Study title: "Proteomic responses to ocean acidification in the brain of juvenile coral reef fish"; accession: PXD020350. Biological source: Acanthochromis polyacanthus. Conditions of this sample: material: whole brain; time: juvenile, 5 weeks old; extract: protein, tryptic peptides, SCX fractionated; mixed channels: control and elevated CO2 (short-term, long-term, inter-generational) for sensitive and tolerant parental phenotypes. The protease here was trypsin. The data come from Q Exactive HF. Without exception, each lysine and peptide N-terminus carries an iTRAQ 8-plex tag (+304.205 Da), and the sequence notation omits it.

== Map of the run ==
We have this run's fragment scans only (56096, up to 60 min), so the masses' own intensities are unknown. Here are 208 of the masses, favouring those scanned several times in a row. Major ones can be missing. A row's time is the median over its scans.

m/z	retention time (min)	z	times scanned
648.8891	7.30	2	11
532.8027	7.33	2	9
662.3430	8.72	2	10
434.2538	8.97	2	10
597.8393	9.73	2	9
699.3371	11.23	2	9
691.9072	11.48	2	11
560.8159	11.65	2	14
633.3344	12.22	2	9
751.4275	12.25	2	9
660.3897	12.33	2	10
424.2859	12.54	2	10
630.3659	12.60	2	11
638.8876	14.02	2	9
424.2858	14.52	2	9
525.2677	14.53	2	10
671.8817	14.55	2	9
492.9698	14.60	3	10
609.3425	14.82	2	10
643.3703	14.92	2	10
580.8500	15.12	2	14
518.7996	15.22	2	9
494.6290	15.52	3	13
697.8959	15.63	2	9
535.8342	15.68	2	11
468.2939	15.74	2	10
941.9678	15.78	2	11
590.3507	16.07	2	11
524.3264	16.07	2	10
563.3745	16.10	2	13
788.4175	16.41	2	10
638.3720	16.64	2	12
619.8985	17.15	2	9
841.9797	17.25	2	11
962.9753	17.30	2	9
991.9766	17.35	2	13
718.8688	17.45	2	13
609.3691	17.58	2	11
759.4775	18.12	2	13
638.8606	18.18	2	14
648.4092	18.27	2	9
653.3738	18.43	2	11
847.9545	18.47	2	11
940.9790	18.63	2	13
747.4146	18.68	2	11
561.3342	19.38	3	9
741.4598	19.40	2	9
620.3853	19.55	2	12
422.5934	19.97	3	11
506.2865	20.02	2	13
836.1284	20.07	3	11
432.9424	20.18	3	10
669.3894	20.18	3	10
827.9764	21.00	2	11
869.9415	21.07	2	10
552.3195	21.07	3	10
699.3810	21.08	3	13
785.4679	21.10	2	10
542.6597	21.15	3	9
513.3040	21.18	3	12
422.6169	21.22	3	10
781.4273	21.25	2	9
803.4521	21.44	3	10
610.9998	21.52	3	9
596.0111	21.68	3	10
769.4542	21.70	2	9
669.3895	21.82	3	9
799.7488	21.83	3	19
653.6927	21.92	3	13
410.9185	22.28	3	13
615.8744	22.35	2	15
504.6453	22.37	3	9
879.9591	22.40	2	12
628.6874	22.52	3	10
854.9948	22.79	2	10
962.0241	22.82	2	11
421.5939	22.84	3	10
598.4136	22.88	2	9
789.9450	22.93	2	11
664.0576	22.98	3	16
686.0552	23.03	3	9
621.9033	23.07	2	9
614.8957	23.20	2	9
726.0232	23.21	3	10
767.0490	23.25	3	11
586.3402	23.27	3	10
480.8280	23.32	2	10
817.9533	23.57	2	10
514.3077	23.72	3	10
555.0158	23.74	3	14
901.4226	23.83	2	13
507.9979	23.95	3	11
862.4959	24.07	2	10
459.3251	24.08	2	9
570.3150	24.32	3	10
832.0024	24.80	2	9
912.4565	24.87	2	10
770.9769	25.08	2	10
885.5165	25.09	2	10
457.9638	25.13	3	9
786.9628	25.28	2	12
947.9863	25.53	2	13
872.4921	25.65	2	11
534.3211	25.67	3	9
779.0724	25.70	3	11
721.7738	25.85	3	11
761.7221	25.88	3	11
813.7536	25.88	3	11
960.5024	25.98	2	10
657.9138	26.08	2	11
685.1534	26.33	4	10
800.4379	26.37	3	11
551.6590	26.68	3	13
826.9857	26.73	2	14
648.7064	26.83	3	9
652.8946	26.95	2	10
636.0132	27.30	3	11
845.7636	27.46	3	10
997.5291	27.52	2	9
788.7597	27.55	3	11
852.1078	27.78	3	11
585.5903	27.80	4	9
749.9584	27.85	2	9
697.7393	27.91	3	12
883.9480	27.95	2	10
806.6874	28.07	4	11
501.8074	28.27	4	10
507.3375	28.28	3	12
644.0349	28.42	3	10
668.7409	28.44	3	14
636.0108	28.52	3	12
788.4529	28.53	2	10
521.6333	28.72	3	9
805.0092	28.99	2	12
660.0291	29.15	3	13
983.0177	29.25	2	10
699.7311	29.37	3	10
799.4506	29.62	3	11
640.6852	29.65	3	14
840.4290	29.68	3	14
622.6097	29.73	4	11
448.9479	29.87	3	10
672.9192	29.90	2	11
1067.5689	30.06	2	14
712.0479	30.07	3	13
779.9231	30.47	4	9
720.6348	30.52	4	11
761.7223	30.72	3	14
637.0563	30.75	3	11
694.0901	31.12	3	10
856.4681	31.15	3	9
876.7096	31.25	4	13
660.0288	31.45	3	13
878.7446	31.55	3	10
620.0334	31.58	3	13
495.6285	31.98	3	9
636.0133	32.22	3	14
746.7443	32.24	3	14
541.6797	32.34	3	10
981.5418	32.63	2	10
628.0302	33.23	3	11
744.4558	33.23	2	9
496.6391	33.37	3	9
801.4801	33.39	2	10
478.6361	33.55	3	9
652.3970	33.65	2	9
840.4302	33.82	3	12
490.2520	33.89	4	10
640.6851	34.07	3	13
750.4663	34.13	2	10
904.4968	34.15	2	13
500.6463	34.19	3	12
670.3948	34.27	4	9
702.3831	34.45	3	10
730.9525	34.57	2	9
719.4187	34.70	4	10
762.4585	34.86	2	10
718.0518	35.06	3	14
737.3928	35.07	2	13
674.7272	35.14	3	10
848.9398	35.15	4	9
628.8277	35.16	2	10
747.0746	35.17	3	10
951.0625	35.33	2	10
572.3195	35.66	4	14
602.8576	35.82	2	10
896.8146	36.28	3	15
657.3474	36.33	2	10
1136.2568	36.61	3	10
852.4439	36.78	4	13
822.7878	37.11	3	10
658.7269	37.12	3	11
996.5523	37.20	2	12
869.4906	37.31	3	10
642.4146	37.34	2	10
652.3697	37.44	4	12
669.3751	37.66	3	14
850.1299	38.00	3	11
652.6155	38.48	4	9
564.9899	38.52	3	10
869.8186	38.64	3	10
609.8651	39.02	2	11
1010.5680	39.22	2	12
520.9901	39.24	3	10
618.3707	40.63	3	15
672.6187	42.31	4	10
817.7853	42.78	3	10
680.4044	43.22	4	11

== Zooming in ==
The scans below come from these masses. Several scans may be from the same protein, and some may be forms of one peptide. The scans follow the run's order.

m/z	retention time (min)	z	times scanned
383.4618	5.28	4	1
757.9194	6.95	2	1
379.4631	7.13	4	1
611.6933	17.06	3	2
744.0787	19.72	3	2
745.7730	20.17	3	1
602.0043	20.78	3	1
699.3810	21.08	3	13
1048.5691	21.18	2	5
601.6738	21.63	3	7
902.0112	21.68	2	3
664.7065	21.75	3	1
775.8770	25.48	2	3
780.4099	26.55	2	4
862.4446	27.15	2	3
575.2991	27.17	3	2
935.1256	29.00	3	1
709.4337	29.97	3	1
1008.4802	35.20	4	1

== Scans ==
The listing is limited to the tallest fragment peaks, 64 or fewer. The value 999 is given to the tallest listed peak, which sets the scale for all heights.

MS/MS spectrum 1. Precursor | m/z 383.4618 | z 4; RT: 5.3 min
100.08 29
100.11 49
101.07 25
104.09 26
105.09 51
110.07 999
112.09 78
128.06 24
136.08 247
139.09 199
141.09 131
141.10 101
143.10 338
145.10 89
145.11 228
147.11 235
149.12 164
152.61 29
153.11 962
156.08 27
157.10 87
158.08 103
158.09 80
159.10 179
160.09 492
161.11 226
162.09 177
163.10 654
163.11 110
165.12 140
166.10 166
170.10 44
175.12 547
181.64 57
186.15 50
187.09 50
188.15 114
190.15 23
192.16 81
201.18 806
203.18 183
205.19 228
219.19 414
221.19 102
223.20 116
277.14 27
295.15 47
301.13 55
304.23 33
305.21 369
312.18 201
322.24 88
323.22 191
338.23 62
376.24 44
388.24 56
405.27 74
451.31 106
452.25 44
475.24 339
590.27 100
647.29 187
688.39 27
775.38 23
Fragment assignments:
175.12 → y1+ +R
312.18 → y2+ +H
475.24 → y3+ +Y
590.27 → y4+ +D
647.29 → y5+ +G
452.25 → b1+ +M[+15.9949]
158.09 → y1-NH3+
295.15 → y2-NH3+
110.07 → imm H
112.09 → imm R-NH3
136.08 → imm Y
305.21 → tag ion
Potential peptides:
- M[+15.9949]KGDYHR (0.99)
From: 14-3-3 protein epsilon (YWHAE, A0A3Q1F165)

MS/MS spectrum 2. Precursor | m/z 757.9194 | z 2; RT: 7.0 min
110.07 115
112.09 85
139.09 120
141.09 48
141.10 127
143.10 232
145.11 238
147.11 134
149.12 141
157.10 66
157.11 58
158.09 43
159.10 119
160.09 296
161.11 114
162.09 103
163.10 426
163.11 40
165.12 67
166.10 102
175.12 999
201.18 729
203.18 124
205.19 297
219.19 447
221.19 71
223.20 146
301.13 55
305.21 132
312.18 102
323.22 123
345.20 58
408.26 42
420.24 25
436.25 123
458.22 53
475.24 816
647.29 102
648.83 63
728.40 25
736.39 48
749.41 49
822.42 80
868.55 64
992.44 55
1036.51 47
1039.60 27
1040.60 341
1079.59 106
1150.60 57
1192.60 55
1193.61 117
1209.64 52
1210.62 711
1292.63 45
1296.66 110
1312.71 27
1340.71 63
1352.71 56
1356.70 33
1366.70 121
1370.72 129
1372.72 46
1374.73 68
Relative to scan 1, this peptide measures about 15.99 Da lighter. Recurring here: that scan's y1+, y2+, y3+ and y5+. Moved by the same mass: that scan's b1+ to 436.25.
Fragment assignments:
175.12 → y1+ +R
312.18 → y2+ +H
475.24 → y3+ +Y
647.29 → y5+ +GD
1079.59 → y6+ +K
436.25 → b1+ +M
868.55 → b2+ +K
1040.60 → b4+ +GD
1340.71 → b6+ +YH
157.11 → y1-H2O+
158.09 → y1-NH3+
458.22 → y3-NH3+
408.26 → a1+
749.41 → prec-NH3++
110.07 → imm H
112.09 → imm R-NH3
305.21 → tag ion
Potential peptides:
- MKGDYHR (0.99)
From: 14-3-3 protein epsilon (YWHAE, A0A3Q1F165)

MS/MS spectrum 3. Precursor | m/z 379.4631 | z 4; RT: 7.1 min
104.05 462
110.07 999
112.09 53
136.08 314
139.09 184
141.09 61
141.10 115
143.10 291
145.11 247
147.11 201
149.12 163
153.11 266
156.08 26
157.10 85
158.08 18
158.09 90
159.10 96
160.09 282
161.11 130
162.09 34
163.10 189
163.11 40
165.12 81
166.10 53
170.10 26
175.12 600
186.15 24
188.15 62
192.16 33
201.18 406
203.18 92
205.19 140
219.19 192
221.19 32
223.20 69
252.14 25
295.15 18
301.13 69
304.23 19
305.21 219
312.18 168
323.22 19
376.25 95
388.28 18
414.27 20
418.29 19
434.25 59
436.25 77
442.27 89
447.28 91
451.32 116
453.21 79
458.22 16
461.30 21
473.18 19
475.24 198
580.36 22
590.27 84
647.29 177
The same neutral mass as scan 2, in a different charge state and at about the same time. The peaks in common include that scan's b1+, y1+, y2+, y3+ and y5+.
Fragment assignments:
175.12 → y1+ +R
312.18 → y2+ +H
475.24 → y3+ +Y
590.27 → y4+ +D
647.29 → y5+ +G
436.25 → b1+ +M
158.09 → y1-NH3+
295.15 → y2-NH3+
458.22 → y3-NH3+
301.13 → int YH
473.18 → int GDYH
104.05 → imm M
110.07 → imm H
112.09 → imm R-NH3
136.08 → imm Y
Potential peptides:
- MKGDYHR (0.99)
From: 14-3-3 protein epsilon (YWHAE, A0A3Q1F165)

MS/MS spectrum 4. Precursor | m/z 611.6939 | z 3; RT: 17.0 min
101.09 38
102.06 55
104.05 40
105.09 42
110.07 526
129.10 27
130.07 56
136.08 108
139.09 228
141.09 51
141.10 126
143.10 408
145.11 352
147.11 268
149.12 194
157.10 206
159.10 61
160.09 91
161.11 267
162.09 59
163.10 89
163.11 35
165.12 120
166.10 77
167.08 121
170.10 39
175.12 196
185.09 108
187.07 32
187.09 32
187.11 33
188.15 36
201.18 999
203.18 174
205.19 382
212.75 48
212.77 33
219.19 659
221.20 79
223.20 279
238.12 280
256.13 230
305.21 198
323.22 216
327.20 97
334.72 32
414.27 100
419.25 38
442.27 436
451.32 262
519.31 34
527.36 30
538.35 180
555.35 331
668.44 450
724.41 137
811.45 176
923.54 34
Fragment assignments:
451.32 → y1+ +K
538.35 → y2+ +S
724.41 → y4+ +GE
811.45 → y5+ +S
442.27 → b1+ +H
555.35 → b2+ +L
668.44 → b3+ +L
334.72 → b3++
414.27 → a1+
527.36 → a2+
238.12 → int PSA-H2O
256.13 → int PSA
102.06 → imm E
110.07 → imm H
305.21 → tag ion
Potential peptides:
- HLLPSAVSGESK (0.99)
From: 14-3-3 protein epsilon (YWHAE, A0A3Q1F165)

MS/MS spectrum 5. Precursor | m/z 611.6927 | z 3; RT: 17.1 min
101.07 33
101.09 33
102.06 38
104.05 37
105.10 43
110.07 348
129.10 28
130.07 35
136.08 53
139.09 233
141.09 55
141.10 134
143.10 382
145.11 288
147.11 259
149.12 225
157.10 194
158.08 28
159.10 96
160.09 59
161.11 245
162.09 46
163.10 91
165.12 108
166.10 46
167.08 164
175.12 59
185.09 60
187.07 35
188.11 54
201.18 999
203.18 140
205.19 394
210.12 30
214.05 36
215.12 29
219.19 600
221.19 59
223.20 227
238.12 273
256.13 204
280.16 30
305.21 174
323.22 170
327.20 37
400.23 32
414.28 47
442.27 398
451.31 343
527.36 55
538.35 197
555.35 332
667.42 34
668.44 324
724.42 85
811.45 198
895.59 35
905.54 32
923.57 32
Same precursor as scan 4 and at about the same time. Recurring here: scan 4's b1+, b2+, b3+, y1+, y2+, y4+ and y5+.
Fragment assignments:
451.31 → y1+ +K
538.35 → y2+ +S
724.42 → y4+ +GE
811.45 → y5+ +S
442.27 → b1+ +H
555.35 → b2+ +L
668.44 → b3+ +L
923.57 → b6+ +PSA
905.54 → b6-H2O+
414.28 → a1+
527.36 → a2+
238.12 → int PSA-H2O
256.13 → int PSA
102.06 → imm E
110.07 → imm H
305.21 → tag ion
Potential peptides:
- HLLPSAVSGESK (0.99)
From: 14-3-3 protein epsilon (YWHAE, A0A3Q1F165)

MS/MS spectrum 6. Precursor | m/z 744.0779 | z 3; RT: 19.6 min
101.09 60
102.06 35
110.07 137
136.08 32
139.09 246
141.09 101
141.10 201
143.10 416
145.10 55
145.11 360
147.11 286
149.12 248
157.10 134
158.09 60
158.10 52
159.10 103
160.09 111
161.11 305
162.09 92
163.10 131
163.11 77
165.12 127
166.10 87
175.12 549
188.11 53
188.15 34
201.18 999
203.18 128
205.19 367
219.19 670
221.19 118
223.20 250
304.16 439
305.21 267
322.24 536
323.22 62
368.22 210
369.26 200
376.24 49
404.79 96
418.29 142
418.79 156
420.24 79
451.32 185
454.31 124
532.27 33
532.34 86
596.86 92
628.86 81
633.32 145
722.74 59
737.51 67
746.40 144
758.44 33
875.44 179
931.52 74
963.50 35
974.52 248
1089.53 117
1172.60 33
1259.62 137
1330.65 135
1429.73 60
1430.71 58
Fragment assignments:
175.12 → y1+ +R
304.16 → y2+ +E
532.27 → y4+ +VE
633.32 → y5+ +T
746.40 → y6+ +L
875.44 → y7+ +E
974.52 → y8+ +V
1089.53 → y9+ +D
737.51 → b1+ +K
369.26 → b1++
418.79 → b2++ +V
454.31 → b3++ +A
628.86 → b6++ +SM[+15.9949]D
158.09 → y1-NH3+
1330.65 → y12-CH4SO+
722.74 → prec-CH4SO+++
102.06 → imm E
305.21 → tag ion
Potential peptides:
- KVASM[+15.9949]DVELTVEER (0.99)
From: 14-3-3 protein epsilon (YWHAE, A0A3Q1F165)

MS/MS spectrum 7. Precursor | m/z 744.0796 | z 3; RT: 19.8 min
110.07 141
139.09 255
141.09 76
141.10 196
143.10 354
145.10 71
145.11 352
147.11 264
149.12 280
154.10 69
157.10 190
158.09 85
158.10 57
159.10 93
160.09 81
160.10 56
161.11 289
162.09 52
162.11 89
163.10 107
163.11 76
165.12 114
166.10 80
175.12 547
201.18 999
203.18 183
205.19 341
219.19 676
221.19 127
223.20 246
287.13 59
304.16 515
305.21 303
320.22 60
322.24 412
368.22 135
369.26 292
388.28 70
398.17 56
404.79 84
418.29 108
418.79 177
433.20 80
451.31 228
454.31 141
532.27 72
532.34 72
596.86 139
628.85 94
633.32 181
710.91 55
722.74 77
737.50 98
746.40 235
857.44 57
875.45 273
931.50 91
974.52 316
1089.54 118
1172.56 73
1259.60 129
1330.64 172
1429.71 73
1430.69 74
The same precursor as scan 6 and at about the same time. Recurring here: that scan's y1+, y2+, y4+, y5+, y6+, y7+, y8+ and y9+.
Fragment assignments:
175.12 → y1+ +R
304.16 → y2+ +E
433.20 → y3+ +E
532.27 → y4+ +V
633.32 → y5+ +T
746.40 → y6+ +L
875.45 → y7+ +E
974.52 → y8+ +V
1089.54 → y9+ +D
737.50 → b1+ +K
369.26 → b1++
418.79 → b2++ +V
454.31 → b3++ +A
628.85 → b6++ +SM[+15.9949]D
158.09 → y1-NH3+
287.13 → y2-NH3+
857.44 → y7-H2O+
1259.60 → y11-CH4SO+
1330.64 → y12-CH4SO+
1429.71 → y13-CH4SO+
722.74 → prec-CH4SO+++
305.21 → tag ion
Potential peptides:
- KVASM[+15.9949]DVELTVEER (0.99)
From: 14-3-3 protein epsilon (YWHAE, A0A3Q1F165)

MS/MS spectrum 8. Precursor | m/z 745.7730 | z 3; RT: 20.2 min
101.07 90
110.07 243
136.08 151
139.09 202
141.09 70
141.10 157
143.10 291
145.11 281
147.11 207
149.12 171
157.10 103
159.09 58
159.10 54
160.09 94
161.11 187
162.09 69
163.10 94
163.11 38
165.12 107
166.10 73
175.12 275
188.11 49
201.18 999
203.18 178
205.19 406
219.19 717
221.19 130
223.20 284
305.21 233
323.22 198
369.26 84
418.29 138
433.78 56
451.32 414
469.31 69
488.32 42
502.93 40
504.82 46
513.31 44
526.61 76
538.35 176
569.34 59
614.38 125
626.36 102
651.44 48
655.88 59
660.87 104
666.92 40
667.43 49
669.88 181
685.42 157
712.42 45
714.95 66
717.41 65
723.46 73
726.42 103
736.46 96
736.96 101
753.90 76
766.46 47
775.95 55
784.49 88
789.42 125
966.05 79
Fragment assignments:
451.32 → y1+ +K
614.38 → y2+ +Y
685.42 → y3+ +A
784.49 → y4+ +V
369.26 → b1++ +K
433.78 → b2++ +E
504.82 → b4++ +AA
569.34 → b5++ +E
626.36 → b6++ +N
669.88 → b7++ +S
726.42 → b8++ +L
775.95 → b9++ +V
660.87 → b7-H2O++
717.41 → b8-H2O++
136.08 → imm Y
305.21 → tag ion
Potential peptides:
- KEAAENSLVAYK (0.99)
From: 14-3-3 protein epsilon (YWHAE, A0A3Q1F165)

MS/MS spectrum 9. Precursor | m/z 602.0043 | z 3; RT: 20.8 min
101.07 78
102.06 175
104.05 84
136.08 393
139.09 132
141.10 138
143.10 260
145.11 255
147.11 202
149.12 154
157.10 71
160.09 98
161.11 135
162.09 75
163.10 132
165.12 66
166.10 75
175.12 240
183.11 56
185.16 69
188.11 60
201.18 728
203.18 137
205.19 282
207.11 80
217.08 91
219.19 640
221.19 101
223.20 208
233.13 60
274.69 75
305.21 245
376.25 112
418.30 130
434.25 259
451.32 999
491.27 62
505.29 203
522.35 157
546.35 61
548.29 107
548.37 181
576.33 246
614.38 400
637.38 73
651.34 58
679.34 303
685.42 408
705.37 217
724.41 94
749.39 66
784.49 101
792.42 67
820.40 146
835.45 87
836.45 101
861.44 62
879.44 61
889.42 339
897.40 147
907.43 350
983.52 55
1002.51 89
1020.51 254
Against scan 8, this peptide measures about 431.31 Da lighter. Recurring here: scan 8's y1+, y2+, y3+ and y4+.
Fragment assignments:
451.32 → y1+ +K
614.38 → y2+ +Y
685.42 → y3+ +A
784.49 → y4+ +V
434.25 → b1+ +E
505.29 → b2+ +A
576.33 → b3+ +A
705.37 → b4+ +E
820.40 → b5+ +N[+0.9840]
907.43 → b6+ +S
1020.51 → b7+ +L
889.42 → b6-H2O+
1002.51 → b7-H2O+
879.44 → a6+
102.06 → imm E
136.08 → imm Y
305.21 → tag ion
Potential peptides:
- EAAEN[+0.9840]SLVAYK (0.99)
From: 14-3-3 protein epsilon (YWHAE, A0A3Q1F165)

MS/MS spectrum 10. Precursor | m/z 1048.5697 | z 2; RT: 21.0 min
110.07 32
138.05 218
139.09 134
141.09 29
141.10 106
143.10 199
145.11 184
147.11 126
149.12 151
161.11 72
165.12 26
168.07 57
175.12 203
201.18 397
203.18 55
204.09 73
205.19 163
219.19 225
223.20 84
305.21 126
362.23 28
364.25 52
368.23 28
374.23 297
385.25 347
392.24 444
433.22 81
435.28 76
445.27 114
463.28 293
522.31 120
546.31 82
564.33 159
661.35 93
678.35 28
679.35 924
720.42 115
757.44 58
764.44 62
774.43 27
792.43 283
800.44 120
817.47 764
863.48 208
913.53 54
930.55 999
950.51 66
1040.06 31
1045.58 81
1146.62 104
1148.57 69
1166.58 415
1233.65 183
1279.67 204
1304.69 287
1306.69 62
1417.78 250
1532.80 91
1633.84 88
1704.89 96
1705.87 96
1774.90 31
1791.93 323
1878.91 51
Fragment assignments:
175.12 → y1+ +R
385.25 → y3+ +PI
522.31 → y4+ +H
720.42 → y6+ +PT
817.47 → y7+ +P
930.55 → y8+ +L
1045.58 → y9+ +D
1146.62 → y10+ +T
1233.65 → y11+ +S
1304.69 → y12+ +A
1417.78 → y13+ +I
1532.80 → y14+ +D
1633.84 → y15+ +T
1704.89 → y16+ +A
392.24 → b1+ +S
463.28 → b2+ +A
564.33 → b3+ +T
679.35 → b4+ +D
792.43 → b5+ +I
863.48 → b6+ +A
950.51 → b7+ +S
1166.58 → b9+ +TD
1279.67 → b10+ +L
368.23 → y3-NH3+
800.44 → y7-NH3+
913.53 → y8-NH3+
445.27 → b2-H2O+
546.31 → b3-H2O+
661.35 → b4-H2O+
774.43 → b5-H2O+
1148.57 → b9-H2O+
364.25 → a1+
435.28 → a2+
764.44 → a5+
1040.06 → prec-NH3++
433.22 → int PPTH
110.07 → imm H
305.21 → tag ion
Potential peptides:
- SATDIASTDLPPTHPIR (0.99)
From: 14-3-3 protein epsilon (YWHAE, A0A3Q1F165)

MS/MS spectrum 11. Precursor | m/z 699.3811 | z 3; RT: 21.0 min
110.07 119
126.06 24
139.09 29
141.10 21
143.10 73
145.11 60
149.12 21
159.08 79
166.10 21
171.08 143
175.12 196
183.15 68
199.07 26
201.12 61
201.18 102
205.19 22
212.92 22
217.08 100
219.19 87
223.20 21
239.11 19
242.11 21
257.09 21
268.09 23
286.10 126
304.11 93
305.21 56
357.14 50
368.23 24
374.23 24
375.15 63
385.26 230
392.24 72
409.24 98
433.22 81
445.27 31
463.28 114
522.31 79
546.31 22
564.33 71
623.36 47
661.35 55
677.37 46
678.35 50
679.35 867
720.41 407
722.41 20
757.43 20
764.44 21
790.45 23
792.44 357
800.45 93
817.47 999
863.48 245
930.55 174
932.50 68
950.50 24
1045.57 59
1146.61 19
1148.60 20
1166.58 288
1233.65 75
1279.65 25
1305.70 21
The same neutral mass as scan 10, in a different charge state and at about the same time. Shared peaks include scan 10's y3+, y4+, y6+, y7+, y8+, y9+, y10+ and y11+.
Fragment assignments:
175.12 → y1+ +R
385.26 → y3+ +PI
522.31 → y4+ +H
623.36 → y5+ +T
720.41 → y6+ +P
817.47 → y7+ +P
409.24 → y7++
930.55 → y8+ +L
1045.57 → y9+ +D
1146.61 → y10+ +T
1233.65 → y11+ +S
392.24 → b1+ +S
463.28 → b2+ +A
564.33 → b3+ +T
679.35 → b4+ +D
792.44 → b5+ +I
863.48 → b6+ +A
950.50 → b7+ +S
1166.58 → b9+ +TD
1279.65 → b10+ +L
368.23 → y3-NH3+
800.45 → y7-NH3+
445.27 → b2-H2O+
546.31 → b3-H2O+
661.35 → b4-H2O+
932.50 → b7-H2O+
764.44 → a5+
159.08 → int AS
199.07 → int TD-H2O
217.08 → int TD
239.11 → int TH
286.10 → int STD-H2O
304.11 → int STD
375.15 → int ASTD
433.22 → int PPTH
110.07 → imm H
305.21 → tag ion
Potential peptides:
- SATDIASTDLPPTHPIR (0.99)
From: 14-3-3 protein epsilon (YWHAE, A0A3Q1F165)

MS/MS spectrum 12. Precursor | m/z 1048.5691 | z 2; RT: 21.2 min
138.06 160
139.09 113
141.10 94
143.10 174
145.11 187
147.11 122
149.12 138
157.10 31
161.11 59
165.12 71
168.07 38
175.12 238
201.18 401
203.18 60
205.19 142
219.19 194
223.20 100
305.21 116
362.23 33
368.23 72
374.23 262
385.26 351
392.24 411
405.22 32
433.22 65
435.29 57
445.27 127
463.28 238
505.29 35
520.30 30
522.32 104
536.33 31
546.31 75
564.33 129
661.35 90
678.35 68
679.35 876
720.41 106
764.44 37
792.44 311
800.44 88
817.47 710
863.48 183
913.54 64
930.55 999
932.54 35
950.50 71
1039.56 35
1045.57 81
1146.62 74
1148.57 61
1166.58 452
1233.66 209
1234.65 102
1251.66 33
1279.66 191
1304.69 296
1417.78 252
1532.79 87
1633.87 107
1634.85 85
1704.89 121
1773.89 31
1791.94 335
The same precursor as scan 10 and at about the same time. The peaks in common include scan 10's y8+, y9+, y10+, y11+, y12+, y13+, y14+ and y16+.
Fragment assignments:
175.12 → y1+ +R
385.26 → y3+ +PI
522.32 → y4+ +H
720.41 → y6+ +PT
817.47 → y7+ +P
930.55 → y8+ +L
1045.57 → y9+ +D
1146.62 → y10+ +T
1233.66 → y11+ +S
1304.69 → y12+ +A
1417.78 → y13+ +I
1532.79 → y14+ +D
1704.89 → y16+ +AT
392.24 → b1+ +S
463.28 → b2+ +A
564.33 → b3+ +T
679.35 → b4+ +D
792.44 → b5+ +I
863.48 → b6+ +A
1166.58 → b9+ +STD
1279.66 → b10+ +L
368.23 → y3-NH3+
505.29 → y4-NH3+
800.44 → y7-NH3+
445.27 → b2-H2O+
546.31 → b3-H2O+
661.35 → b4-H2O+
1148.57 → b9-H2O+
435.29 → a2+
536.33 → a3+
1039.56 → prec-H2O++
433.22 → int PPTH
305.21 → tag ion
Potential peptides:
- SATDIASTDLPPTHPIR (0.99)
From: 14-3-3 protein epsilon (YWHAE, A0A3Q1F165)

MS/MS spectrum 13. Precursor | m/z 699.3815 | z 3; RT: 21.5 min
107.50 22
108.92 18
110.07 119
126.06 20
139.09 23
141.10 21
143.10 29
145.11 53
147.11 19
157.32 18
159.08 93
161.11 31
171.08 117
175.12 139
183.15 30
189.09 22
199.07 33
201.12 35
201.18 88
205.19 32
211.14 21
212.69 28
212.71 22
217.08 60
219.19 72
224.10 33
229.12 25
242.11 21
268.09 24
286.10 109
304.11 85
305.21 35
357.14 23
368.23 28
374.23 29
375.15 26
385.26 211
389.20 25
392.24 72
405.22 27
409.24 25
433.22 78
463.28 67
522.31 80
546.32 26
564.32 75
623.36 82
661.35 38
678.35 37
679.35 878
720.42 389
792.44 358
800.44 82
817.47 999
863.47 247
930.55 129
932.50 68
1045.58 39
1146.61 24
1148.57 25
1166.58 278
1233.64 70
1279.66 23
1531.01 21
The same neutral mass as scan 12, in a different charge state and at about the same time. Recurring here: scan 12's y3+, y4+, y6+, y7+, y8+, y9+, y10+ and y11+.
Fragment assignments:
175.12 → y1+ +R
385.26 → y3+ +PI
522.31 → y4+ +H
623.36 → y5+ +T
720.42 → y6+ +P
817.47 → y7+ +P
409.24 → y7++
930.55 → y8+ +L
1045.58 → y9+ +D
1146.61 → y10+ +T
1233.64 → y11+ +S
392.24 → b1+ +S
463.28 → b2+ +A
564.32 → b3+ +T
679.35 → b4+ +D
792.44 → b5+ +I
863.47 → b6+ +A
1166.58 → b9+ +STD
1279.66 → b10+ +L
368.23 → y3-NH3+
800.44 → y7-NH3+
546.32 → b3-H2O+
661.35 → b4-H2O+
932.50 → b7-H2O+
1148.57 → b9-H2O+
159.08 → int AS
171.08 → int ST-H2O
183.15 → int LP-CO
189.09 → int ST
199.07 → int TD-H2O
201.12 → int DI-CO
211.14 → int LP
217.08 → int TD
229.12 → int DI
286.10 → int STD-H2O
304.11 → int STD
375.15 → int ASTD
433.22 → int PPTH
110.07 → imm H
305.21 → tag ion
Potential peptides:
- SATDIASTDLPPTHPIR (0.99)
From: 14-3-3 protein epsilon (YWHAE, A0A3Q1F165)

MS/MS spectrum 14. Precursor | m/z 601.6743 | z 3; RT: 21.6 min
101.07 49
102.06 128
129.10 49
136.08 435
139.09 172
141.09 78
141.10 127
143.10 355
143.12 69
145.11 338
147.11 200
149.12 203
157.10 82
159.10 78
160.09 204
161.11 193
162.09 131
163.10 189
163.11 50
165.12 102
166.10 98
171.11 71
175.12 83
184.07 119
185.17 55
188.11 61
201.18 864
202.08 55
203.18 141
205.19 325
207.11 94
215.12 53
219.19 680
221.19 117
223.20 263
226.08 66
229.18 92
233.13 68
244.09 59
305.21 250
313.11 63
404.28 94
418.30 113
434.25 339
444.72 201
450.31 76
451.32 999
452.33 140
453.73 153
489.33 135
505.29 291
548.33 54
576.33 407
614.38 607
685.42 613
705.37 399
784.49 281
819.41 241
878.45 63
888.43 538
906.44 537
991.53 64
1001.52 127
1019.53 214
Compared with scan 9, the neutral mass is about 0.99 Da lighter. Shared peaks include that scan's b1+, b2+, b3+, b4+, y1+, y2+, y3+ and y4+. Moved by the same mass: scan 9's b5+ to 819.41, b6+ to 906.44, b7+ to 1019.53.
Fragment assignments:
451.32 → y1+ +K
614.38 → y2+ +Y
685.42 → y3+ +A
784.49 → y4+ +V
434.25 → b1+ +E
505.29 → b2+ +A
576.33 → b3+ +A
705.37 → b4+ +E
819.41 → b5+ +N
906.44 → b6+ +S
1019.53 → b7+ +L
888.43 → b6-H2O+
1001.52 → b7-H2O+
548.33 → a3+
878.45 → a6+
991.53 → a7+
143.12 → int VA-CO
171.11 → int VA
184.07 → int NS-H2O
202.08 → int NS
226.08 → int EN-H2O
244.09 → int EN
102.06 → imm E
136.08 → imm Y
305.21 → tag ion
Potential peptides:
- EAAENSLVAYK (0.99)
From: 14-3-3 protein epsilon (YWHAE, A0A3Q1F165)

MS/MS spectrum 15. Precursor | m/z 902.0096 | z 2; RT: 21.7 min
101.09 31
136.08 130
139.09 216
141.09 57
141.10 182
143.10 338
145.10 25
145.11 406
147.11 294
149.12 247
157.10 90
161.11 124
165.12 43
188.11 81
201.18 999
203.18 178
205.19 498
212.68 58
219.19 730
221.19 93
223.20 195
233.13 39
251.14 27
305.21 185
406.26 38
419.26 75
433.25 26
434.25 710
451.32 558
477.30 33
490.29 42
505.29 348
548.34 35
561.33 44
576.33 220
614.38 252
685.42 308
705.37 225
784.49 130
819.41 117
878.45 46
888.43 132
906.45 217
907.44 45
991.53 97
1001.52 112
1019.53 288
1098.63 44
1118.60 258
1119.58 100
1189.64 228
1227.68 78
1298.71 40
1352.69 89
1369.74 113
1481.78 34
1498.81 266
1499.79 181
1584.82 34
The same neutral mass as scan 14, at another charge and at about the same time. Shared peaks include that scan's b4+, b5+, b6+, b7+, y1+, y2+, y3+ and y4+.
Fragment assignments:
451.32 → y1+ +K
614.38 → y2+ +Y
685.42 → y3+ +A
784.49 → y4+ +V
1098.63 → y7+ +NSL
1227.68 → y8+ +E
1298.71 → y9+ +A
1369.74 → y10+ +A
434.25 → b1+ +E
505.29 → b2+ +A
576.33 → b3+ +A
705.37 → b4+ +E
819.41 → b5+ +N
906.45 → b6+ +S
1019.53 → b7+ +L
1118.60 → b8+ +V
1189.64 → b9+ +A
1352.69 → b10+ +Y
888.43 → b6-H2O+
1001.52 → b7-H2O+
406.26 → a1+
477.30 → a2+
548.34 → a3+
878.45 → a6+
991.53 → a7+
136.08 → imm Y
305.21 → tag ion
Potential peptides:
- EAAENSLVAYK (0.99)
From: 14-3-3 protein epsilon (YWHAE, A0A3Q1F165)

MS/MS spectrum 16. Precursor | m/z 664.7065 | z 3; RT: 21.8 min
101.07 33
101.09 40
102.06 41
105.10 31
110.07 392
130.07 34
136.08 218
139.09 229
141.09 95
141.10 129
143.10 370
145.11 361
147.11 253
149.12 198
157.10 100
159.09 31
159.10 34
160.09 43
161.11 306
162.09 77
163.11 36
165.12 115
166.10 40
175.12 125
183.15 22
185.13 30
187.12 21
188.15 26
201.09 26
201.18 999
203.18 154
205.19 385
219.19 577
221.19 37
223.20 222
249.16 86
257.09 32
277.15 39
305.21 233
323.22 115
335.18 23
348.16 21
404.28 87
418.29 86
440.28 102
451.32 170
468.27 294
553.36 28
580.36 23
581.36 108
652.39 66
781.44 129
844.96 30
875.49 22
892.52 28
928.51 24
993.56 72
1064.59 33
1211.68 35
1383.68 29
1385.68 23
Fragment assignments:
451.32 → y1+ +K
892.52 → y5+
993.56 → y6+ +T
1064.59 → y7+ +A
1211.68 → y8+ +F
468.27 → b1+ +Y
581.36 → b2+ +L
652.39 → b3+ +A
781.44 → b4+ +E
928.51 → b5+ +F
1385.68 → b10+
875.49 → y5-NH3+
440.28 → a1+
553.36 → a2+
102.06 → imm E
136.08 → imm Y
305.21 → tag ion
Potential peptides:
- YLAEFATGNNRK (0.99)
From: 14-3-3 protein epsilon (YWHAE, A0A3Q1F165)

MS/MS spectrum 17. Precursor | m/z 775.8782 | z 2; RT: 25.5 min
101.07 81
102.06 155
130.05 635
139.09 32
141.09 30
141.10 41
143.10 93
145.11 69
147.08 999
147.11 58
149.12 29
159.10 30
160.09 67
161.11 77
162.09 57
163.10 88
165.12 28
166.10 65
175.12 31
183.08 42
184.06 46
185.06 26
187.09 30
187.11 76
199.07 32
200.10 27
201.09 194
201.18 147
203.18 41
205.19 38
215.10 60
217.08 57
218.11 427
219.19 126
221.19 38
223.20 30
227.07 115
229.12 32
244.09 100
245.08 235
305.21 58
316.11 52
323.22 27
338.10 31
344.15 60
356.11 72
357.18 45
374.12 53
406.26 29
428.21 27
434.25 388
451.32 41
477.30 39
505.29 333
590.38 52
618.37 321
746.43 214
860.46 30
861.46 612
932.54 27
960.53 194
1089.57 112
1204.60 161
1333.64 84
Fragment assignments:
147.08 → y1+ +Q
218.11 → y2+ +A
434.25 → b1+ +E
505.29 → b2+ +A
618.37 → b3+ +L
746.43 → b4+ +Q
861.46 → b5+ +D
960.53 → b6+ +V
1089.57 → b7+ +E
1204.60 → b8+ +D
1333.64 → b9+ +E
130.05 → y1-NH3+
200.10 → y2-H2O+
201.09 → y2-NH3+
406.26 → a1+
477.30 → a2+
590.38 → a3+
932.54 → a6+
187.11 → int DV-CO
215.10 → int DV
217.08 → int ED-CO
227.07 → int ED-H2O
229.12 → int VE
244.09 → int QD
245.08 → int ED
316.11 → int DEA
344.15 → int DVE
356.11 → int EDE-H2O
357.18 → int LQD
374.12 → int EDE
428.21 → int ALQD
101.07 → imm Q
102.06 → imm E
305.21 → tag ion
Potential peptides:
- EALQDVEDEAQ (0.99)
From: 14-3-3 protein epsilon (YWHAE, A0A3Q1F165)

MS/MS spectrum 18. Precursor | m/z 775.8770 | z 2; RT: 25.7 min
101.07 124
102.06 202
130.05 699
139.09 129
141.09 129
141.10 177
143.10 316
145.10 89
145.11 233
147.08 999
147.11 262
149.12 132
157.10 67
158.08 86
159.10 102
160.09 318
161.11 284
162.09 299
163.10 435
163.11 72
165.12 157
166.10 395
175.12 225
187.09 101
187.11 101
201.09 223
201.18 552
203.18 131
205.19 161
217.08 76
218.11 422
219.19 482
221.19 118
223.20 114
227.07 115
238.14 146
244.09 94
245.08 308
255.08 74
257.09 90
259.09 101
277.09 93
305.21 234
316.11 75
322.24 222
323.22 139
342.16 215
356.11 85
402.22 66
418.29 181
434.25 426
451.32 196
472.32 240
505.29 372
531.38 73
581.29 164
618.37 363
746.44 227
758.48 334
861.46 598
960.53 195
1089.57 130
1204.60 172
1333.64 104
Same precursor as scan 17 and at about the same time. Recurring here: that scan's b4+, b5+, b6+, b7+, b8+, b9+, y1+ and y2+.
Fragment assignments:
147.08 → y1+ +Q
218.11 → y2+ +A
434.25 → b1+ +E
505.29 → b2+ +A
618.37 → b3+ +L
746.44 → b4+ +Q
861.46 → b5+ +D
960.53 → b6+ +V
1089.57 → b7+ +E
1204.60 → b8+ +D
1333.64 → b9+ +E
130.05 → y1-NH3+
201.09 → y2-NH3+
316.11 → int DEA
101.07 → imm Q
102.06 → imm E
305.21 → tag ion
Potential peptides:
- EALQDVEDEAQ (0.99)
From: 14-3-3 protein epsilon (YWHAE, A0A3Q1F165)

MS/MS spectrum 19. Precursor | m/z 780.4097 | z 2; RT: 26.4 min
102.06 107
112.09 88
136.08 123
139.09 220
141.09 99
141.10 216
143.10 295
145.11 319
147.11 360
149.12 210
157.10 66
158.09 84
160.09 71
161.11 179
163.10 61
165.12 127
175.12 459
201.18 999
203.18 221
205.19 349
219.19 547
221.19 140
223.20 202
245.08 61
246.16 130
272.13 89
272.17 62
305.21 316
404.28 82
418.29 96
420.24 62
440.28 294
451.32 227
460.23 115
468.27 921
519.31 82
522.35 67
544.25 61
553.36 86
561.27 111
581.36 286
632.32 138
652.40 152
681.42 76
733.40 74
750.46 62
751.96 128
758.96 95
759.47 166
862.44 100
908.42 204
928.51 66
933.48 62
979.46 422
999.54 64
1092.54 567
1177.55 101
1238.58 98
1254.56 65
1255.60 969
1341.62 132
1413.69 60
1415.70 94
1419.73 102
Against scan 16, the neutral mass is about 432.29 Da lighter. The peaks in common include that scan's b1+, b2+, b3+ and b5+. Moved by the same mass: scan 16's y5+ to 460.23 (y4+ here), y6+ to 561.27 (y5+ here).
Fragment assignments:
175.12 → y1+ +R
460.23 → y4+ +GNN
561.27 → y5+ +T
632.32 → y6+ +A
908.42 → y8+ +EF
979.46 → y9+ +A
1092.54 → y10+ +L
468.27 → b1+ +Y
581.36 → b2+ +L
652.40 → b3+ +A
928.51 → b5+ +EF
999.54 → b6+ +A
158.09 → y1-NH3+
272.13 → y2-NH3+
544.25 → y5-NH3+
440.28 → a1+
553.36 → a2+
102.06 → imm E
112.09 → imm R-NH3
136.08 → imm Y
305.21 → tag ion
Potential peptides:
- YLAEFATGNNR (0.99)
From: 14-3-3 protein epsilon (YWHAE, A0A3Q1F165)

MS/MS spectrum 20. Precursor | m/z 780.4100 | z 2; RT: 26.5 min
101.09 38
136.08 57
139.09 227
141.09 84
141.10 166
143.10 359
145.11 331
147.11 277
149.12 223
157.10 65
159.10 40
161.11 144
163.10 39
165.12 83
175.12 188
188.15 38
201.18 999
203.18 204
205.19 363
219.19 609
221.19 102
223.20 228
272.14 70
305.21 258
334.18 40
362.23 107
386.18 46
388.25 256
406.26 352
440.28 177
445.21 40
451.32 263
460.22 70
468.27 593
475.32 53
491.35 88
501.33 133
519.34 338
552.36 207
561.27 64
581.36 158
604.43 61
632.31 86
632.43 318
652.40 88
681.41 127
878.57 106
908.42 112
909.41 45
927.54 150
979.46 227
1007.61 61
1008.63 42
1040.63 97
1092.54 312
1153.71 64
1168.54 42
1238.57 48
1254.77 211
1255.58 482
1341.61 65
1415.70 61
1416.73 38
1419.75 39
The same precursor as scan 19 and at about the same time. The peaks in common include scan 19's b3+, y1+, y4+, y5+, y6+, y8+, y9+ and y10+.
Fragment assignments:
175.12 → y1+ +R
460.22 → y4+ +GNN
561.27 → y5+ +T
632.31 → y6+ +A
908.42 → y8+ +EF
979.46 → y9+ +A
1092.54 → y10+ +L
468.27 → b1+ +Y
581.36 → b2+ +L
652.40 → b3+ +A
272.14 → y2-NH3+
386.18 → y3-NH3+
440.28 → a1+
136.08 → imm Y
305.21 → tag ion
Potential peptides:
- YLAEFATGNNR (0.99)
From: 14-3-3 protein epsilon (YWHAE, A0A3Q1F165)
Likely also present: TIIFVETK/2 at m/z 779.99, with y1+ 451.32, b2+ 519.34, y2+ 552.36, b3+ 632.43, y3+ 681.41, b5+ 878.57, y5+ 927.54, b6+ 1007.61, y6+ 1040.63, y7+ 1153.71

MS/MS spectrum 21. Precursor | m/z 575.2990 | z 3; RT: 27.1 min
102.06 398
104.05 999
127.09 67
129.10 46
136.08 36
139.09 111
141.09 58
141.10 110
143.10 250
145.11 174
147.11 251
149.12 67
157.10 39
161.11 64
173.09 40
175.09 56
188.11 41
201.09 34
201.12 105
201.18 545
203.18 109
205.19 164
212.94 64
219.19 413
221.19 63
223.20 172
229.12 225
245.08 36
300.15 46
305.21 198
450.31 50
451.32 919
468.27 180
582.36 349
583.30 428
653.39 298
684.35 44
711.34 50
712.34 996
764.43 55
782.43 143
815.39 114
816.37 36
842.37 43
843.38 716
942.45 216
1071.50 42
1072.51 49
Fragment assignments:
451.32 → y1+ +K
582.36 → y2+ +M
653.39 → y3+ +A
782.43 → y4+ +E
468.27 → b1+ +Y
583.30 → b2+ +D
712.34 → b3+ +E
843.38 → b4+ +M
942.45 → b5+ +V
1071.50 → b6+ +E
764.43 → y4-H2O+
684.35 → a3+
815.39 → a4+
201.12 → int VE-CO
229.12 → int VE
245.08 → int DE
300.15 → int VEA
102.06 → imm E
104.05 → imm M
136.08 → imm Y
305.21 → tag ion
1072.51 → b6+ M+1
Potential peptides:
- YDEMVEAMK (0.99)
From: 14-3-3 protein epsilon (YWHAE, A0A3Q1F165)

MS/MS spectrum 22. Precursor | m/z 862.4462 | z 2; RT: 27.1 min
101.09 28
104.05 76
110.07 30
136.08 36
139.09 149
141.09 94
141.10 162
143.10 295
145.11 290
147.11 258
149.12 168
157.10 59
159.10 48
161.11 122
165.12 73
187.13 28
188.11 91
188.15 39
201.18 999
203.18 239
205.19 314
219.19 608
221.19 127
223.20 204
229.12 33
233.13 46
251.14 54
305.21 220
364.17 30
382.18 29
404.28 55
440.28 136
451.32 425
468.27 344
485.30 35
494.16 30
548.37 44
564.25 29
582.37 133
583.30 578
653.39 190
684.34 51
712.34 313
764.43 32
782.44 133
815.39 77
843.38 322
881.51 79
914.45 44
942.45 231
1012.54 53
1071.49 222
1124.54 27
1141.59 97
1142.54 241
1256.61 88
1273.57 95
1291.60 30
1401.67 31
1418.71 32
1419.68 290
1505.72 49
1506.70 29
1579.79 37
Same neutral mass as scan 21, at another charge and at about the same time. Shared peaks include scan 21's b3+, b4+, b5+, b6+, y1+, y2+, y3+ and y4+.
Fragment assignments:
451.32 → y1+ +K
582.37 → y2+ +M
653.39 → y3+ +A
782.44 → y4+ +E
881.51 → y5+ +V
1012.54 → y6+ +M
1141.59 → y7+ +E
1256.61 → y8+ +D
468.27 → b1+ +Y
583.30 → b2+ +D
712.34 → b3+ +E
843.38 → b4+ +M
942.45 → b5+ +V
1071.49 → b6+ +E
1142.54 → b7+ +A
1273.57 → b8+ +M
764.43 → y4-H2O+
440.28 → a1+
684.34 → a3+
815.39 → a4+
914.45 → a5+
229.12 → int VE
104.05 → imm M
136.08 → imm Y
305.21 → tag ion
Potential peptides:
- YDEMVEAMK (0.99)
From: 14-3-3 protein epsilon (YWHAE, A0A3Q1F165)

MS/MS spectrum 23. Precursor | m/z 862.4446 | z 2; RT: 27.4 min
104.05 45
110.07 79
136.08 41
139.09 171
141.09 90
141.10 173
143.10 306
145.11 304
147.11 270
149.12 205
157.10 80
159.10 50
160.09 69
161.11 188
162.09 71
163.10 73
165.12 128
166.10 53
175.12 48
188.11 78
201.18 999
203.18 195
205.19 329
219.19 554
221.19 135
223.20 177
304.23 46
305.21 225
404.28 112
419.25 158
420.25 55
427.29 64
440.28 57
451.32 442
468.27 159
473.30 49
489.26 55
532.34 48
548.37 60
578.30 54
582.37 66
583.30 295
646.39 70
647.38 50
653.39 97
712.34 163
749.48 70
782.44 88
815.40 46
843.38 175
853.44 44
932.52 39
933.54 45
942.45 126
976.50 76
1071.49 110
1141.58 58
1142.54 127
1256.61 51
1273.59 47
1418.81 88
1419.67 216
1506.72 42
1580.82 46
Same neutral mass as scan 21, in a different charge state and at about the same time. The peaks in common include that scan's b2+, b3+, b4+, b5+, b6+, y1+, y3+ and y4+.
Fragment assignments:
451.32 → y1+ +K
653.39 → y3+ +AM
782.44 → y4+ +E
1141.58 → y7+ +EMV
1256.61 → y8+ +D
468.27 → b1+ +Y
583.30 → b2+ +D
712.34 → b3+ +E
843.38 → b4+ +M
942.45 → b5+ +V
1071.49 → b6+ +E
1142.54 → b7+ +A
1273.59 → b8+ +M
440.28 → a1+
853.44 → prec-H2O++
104.05 → imm M
136.08 → imm Y
305.21 → tag ion
Potential peptides:
- YDEMVEAMK (0.99)
From: 14-3-3 protein epsilon (YWHAE, A0A3Q1F165)

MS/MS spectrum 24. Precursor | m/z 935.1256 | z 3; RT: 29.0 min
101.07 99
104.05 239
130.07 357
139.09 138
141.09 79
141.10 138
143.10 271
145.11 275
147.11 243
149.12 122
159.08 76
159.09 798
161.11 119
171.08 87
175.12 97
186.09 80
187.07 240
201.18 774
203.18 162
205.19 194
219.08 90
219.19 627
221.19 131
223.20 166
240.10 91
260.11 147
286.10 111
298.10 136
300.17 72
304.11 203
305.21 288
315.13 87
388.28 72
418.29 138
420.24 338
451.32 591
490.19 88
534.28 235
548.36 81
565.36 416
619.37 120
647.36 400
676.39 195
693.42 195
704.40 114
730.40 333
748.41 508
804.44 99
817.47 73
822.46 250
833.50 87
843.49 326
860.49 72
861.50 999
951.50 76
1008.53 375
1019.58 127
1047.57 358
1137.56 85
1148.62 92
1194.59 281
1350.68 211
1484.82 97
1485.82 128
Fragment assignments:
451.32 → y1+ +K
565.36 → y2+ +N
693.42 → y3+ +Q
822.46 → y4+ +E
951.50 → y5+ +E
1008.53 → y6+ +G
1137.56 → y7+ +E
1194.59 → y8+ +G
420.24 → b1+ +D
534.28 → b2+ +N
647.36 → b3+ +L
748.41 → b4+ +T
861.50 → b5+ +L
1047.57 → b6+ +W
1148.62 → b7+ +T
1350.68 → b9+ +SD
676.39 → y3-NH3+
730.40 → b4-H2O+
843.49 → b5-H2O+
619.37 → a3+
833.50 → a5+
1019.58 → a6+
159.08 → int GE-CO
186.09 → int QG
187.07 → int GE
260.11 → int MQ
286.10 → int TSD-H2O
300.17 → int LW
304.11 → int TSD
315.13 → int QGE
490.19 → int WTSD
101.07 → imm Q
104.05 → imm M
159.09 → imm W
305.21 → tag ion
Potential peptides:
- DNLTLWTSDMQGEGEEQNK (0.99)
From: 14-3-3 protein epsilon (YWHAE, A0A3Q1F165)

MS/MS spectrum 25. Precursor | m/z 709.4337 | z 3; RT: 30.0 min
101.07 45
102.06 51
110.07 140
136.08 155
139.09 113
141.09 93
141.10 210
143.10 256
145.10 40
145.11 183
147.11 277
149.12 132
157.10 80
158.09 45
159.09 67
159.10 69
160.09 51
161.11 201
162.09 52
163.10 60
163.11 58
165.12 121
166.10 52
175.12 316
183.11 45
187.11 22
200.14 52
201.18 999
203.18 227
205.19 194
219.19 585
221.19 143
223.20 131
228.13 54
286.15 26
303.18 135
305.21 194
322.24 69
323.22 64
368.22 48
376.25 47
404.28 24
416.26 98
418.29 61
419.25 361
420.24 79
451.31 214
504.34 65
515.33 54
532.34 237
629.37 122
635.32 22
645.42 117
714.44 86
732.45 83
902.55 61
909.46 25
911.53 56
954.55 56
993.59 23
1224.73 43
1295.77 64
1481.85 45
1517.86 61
Fragment assignments:
175.12 → y1+ +R
303.18 → y3+ +GA
416.26 → y4+ +I
515.33 → y5+ +V
629.37 → y6+ +N
1224.73 → y8+ +YK
1295.77 → y9+ +A
1481.85 → y11+ +SV
419.25 → b1+ +N
532.34 → b2+ +L
645.42 → b3+ +L
732.45 → b4+ +S
902.55 → b6+ +VA
158.09 → y1-NH3+
286.15 → y3-NH3+
714.44 → b4-H2O+
504.34 → a2+
136.08 → imm Y
305.21 → tag ion
Potential peptides:
- NLLSVAYKNVIGAR (0.99)
From: 14-3-3 protein epsilon (YWHAE, A0A3Q1F165)

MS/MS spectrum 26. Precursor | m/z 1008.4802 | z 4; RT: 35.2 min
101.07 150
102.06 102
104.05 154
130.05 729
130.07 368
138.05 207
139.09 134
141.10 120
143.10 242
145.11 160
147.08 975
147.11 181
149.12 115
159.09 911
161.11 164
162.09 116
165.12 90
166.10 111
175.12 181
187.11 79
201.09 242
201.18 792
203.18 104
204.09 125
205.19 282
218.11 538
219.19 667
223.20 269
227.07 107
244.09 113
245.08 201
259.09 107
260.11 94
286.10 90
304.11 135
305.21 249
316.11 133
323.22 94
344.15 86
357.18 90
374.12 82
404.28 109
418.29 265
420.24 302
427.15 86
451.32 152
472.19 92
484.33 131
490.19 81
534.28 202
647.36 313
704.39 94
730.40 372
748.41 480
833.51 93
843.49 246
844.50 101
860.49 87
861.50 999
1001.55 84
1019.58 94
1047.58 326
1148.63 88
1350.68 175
Against scan 24, this peptide measures about 1227.54 Da heavier. The peaks in common include scan 24's b1+, b2+, b3+, b4+, b5+, b6+, b7+ and b9+.
Fragment assignments:
147.08 → y1+ +Q
218.11 → y2+ +A
420.24 → b1+ +D
534.28 → b2+ +N
647.36 → b3+ +L
748.41 → b4+ +T
861.50 → b5+ +L
1047.58 → b6+ +W
1148.63 → b7+ +T
1350.68 → b9+ +SD
130.05 → y1-NH3+
201.09 → y2-NH3+
730.40 → b4-H2O+
843.49 → b5-H2O+
1019.58 → a6+
227.07 → int ED-H2O
244.09 → int QD
245.08 → int ED
259.09 → int EE
260.11 → int MQ
286.10 → int TSD-H2O
304.11 → int TSD
316.11 → int EGE
344.15 → int DVE
374.12 → int EDE
490.19 → int WTSD
101.07 → imm Q
102.06 → imm E
104.05 → imm M
159.09 → imm W
305.21 → tag ion
Potential peptides:
- DNLTLWTSDMQGEGEEQNKEALQDVEDEAQ (0.90)
From: 14-3-3 protein epsilon (YWHAE, A0A3Q1F165)

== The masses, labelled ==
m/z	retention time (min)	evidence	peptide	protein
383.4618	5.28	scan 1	M[+15.9949]KGDYHR	YWHAE
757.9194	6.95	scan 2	MKGDYHR	YWHAE
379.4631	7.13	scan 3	MKGDYHR	YWHAE
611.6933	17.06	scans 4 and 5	HLLPSAVSGESK	YWHAE
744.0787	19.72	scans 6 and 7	KVASM[+15.9949]DVELTVEER	YWHAE
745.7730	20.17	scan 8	KEAAENSLVAYK	YWHAE
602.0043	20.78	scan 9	EAAEN[+0.9840]SLVAYK	YWHAE
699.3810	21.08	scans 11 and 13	SATDIASTDLPPTHPIR	YWHAE
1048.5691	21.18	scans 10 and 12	SATDIASTDLPPTHPIR	YWHAE
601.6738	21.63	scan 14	EAAENSLVAYK	YWHAE
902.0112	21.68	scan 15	EAAENSLVAYK	YWHAE
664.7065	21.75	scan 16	YLAEFATGNNRK	YWHAE
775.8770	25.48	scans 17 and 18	EALQDVEDEAQ	YWHAE
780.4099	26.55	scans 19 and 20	YLAEFATGNNR	YWHAE
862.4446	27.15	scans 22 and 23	YDEMVEAMK	YWHAE
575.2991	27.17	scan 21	YDEMVEAMK	YWHAE
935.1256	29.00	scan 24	DNLTLWTSDMQGEGEEQNK	YWHAE
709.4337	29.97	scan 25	NLLSVAYKNVIGAR	YWHAE
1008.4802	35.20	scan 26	DNLTLWTSDMQGEGEEQNKEALQDVEDEAQ	YWHAE

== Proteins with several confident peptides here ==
- Scans 1, 2, 3, 4, 5, 6, 7, 8, 9, 10, 11, 12, 13, 14, 15, 16, 17, 18, 19, 20, 21, 22, 23, 24, 25 and 26: 13 peptides of 14-3-3 protein epsilon (YWHAE, A0A3Q1F165). These scans cover residues 20-56, 113-124, 130-176 and 232-261 of its 261 residues.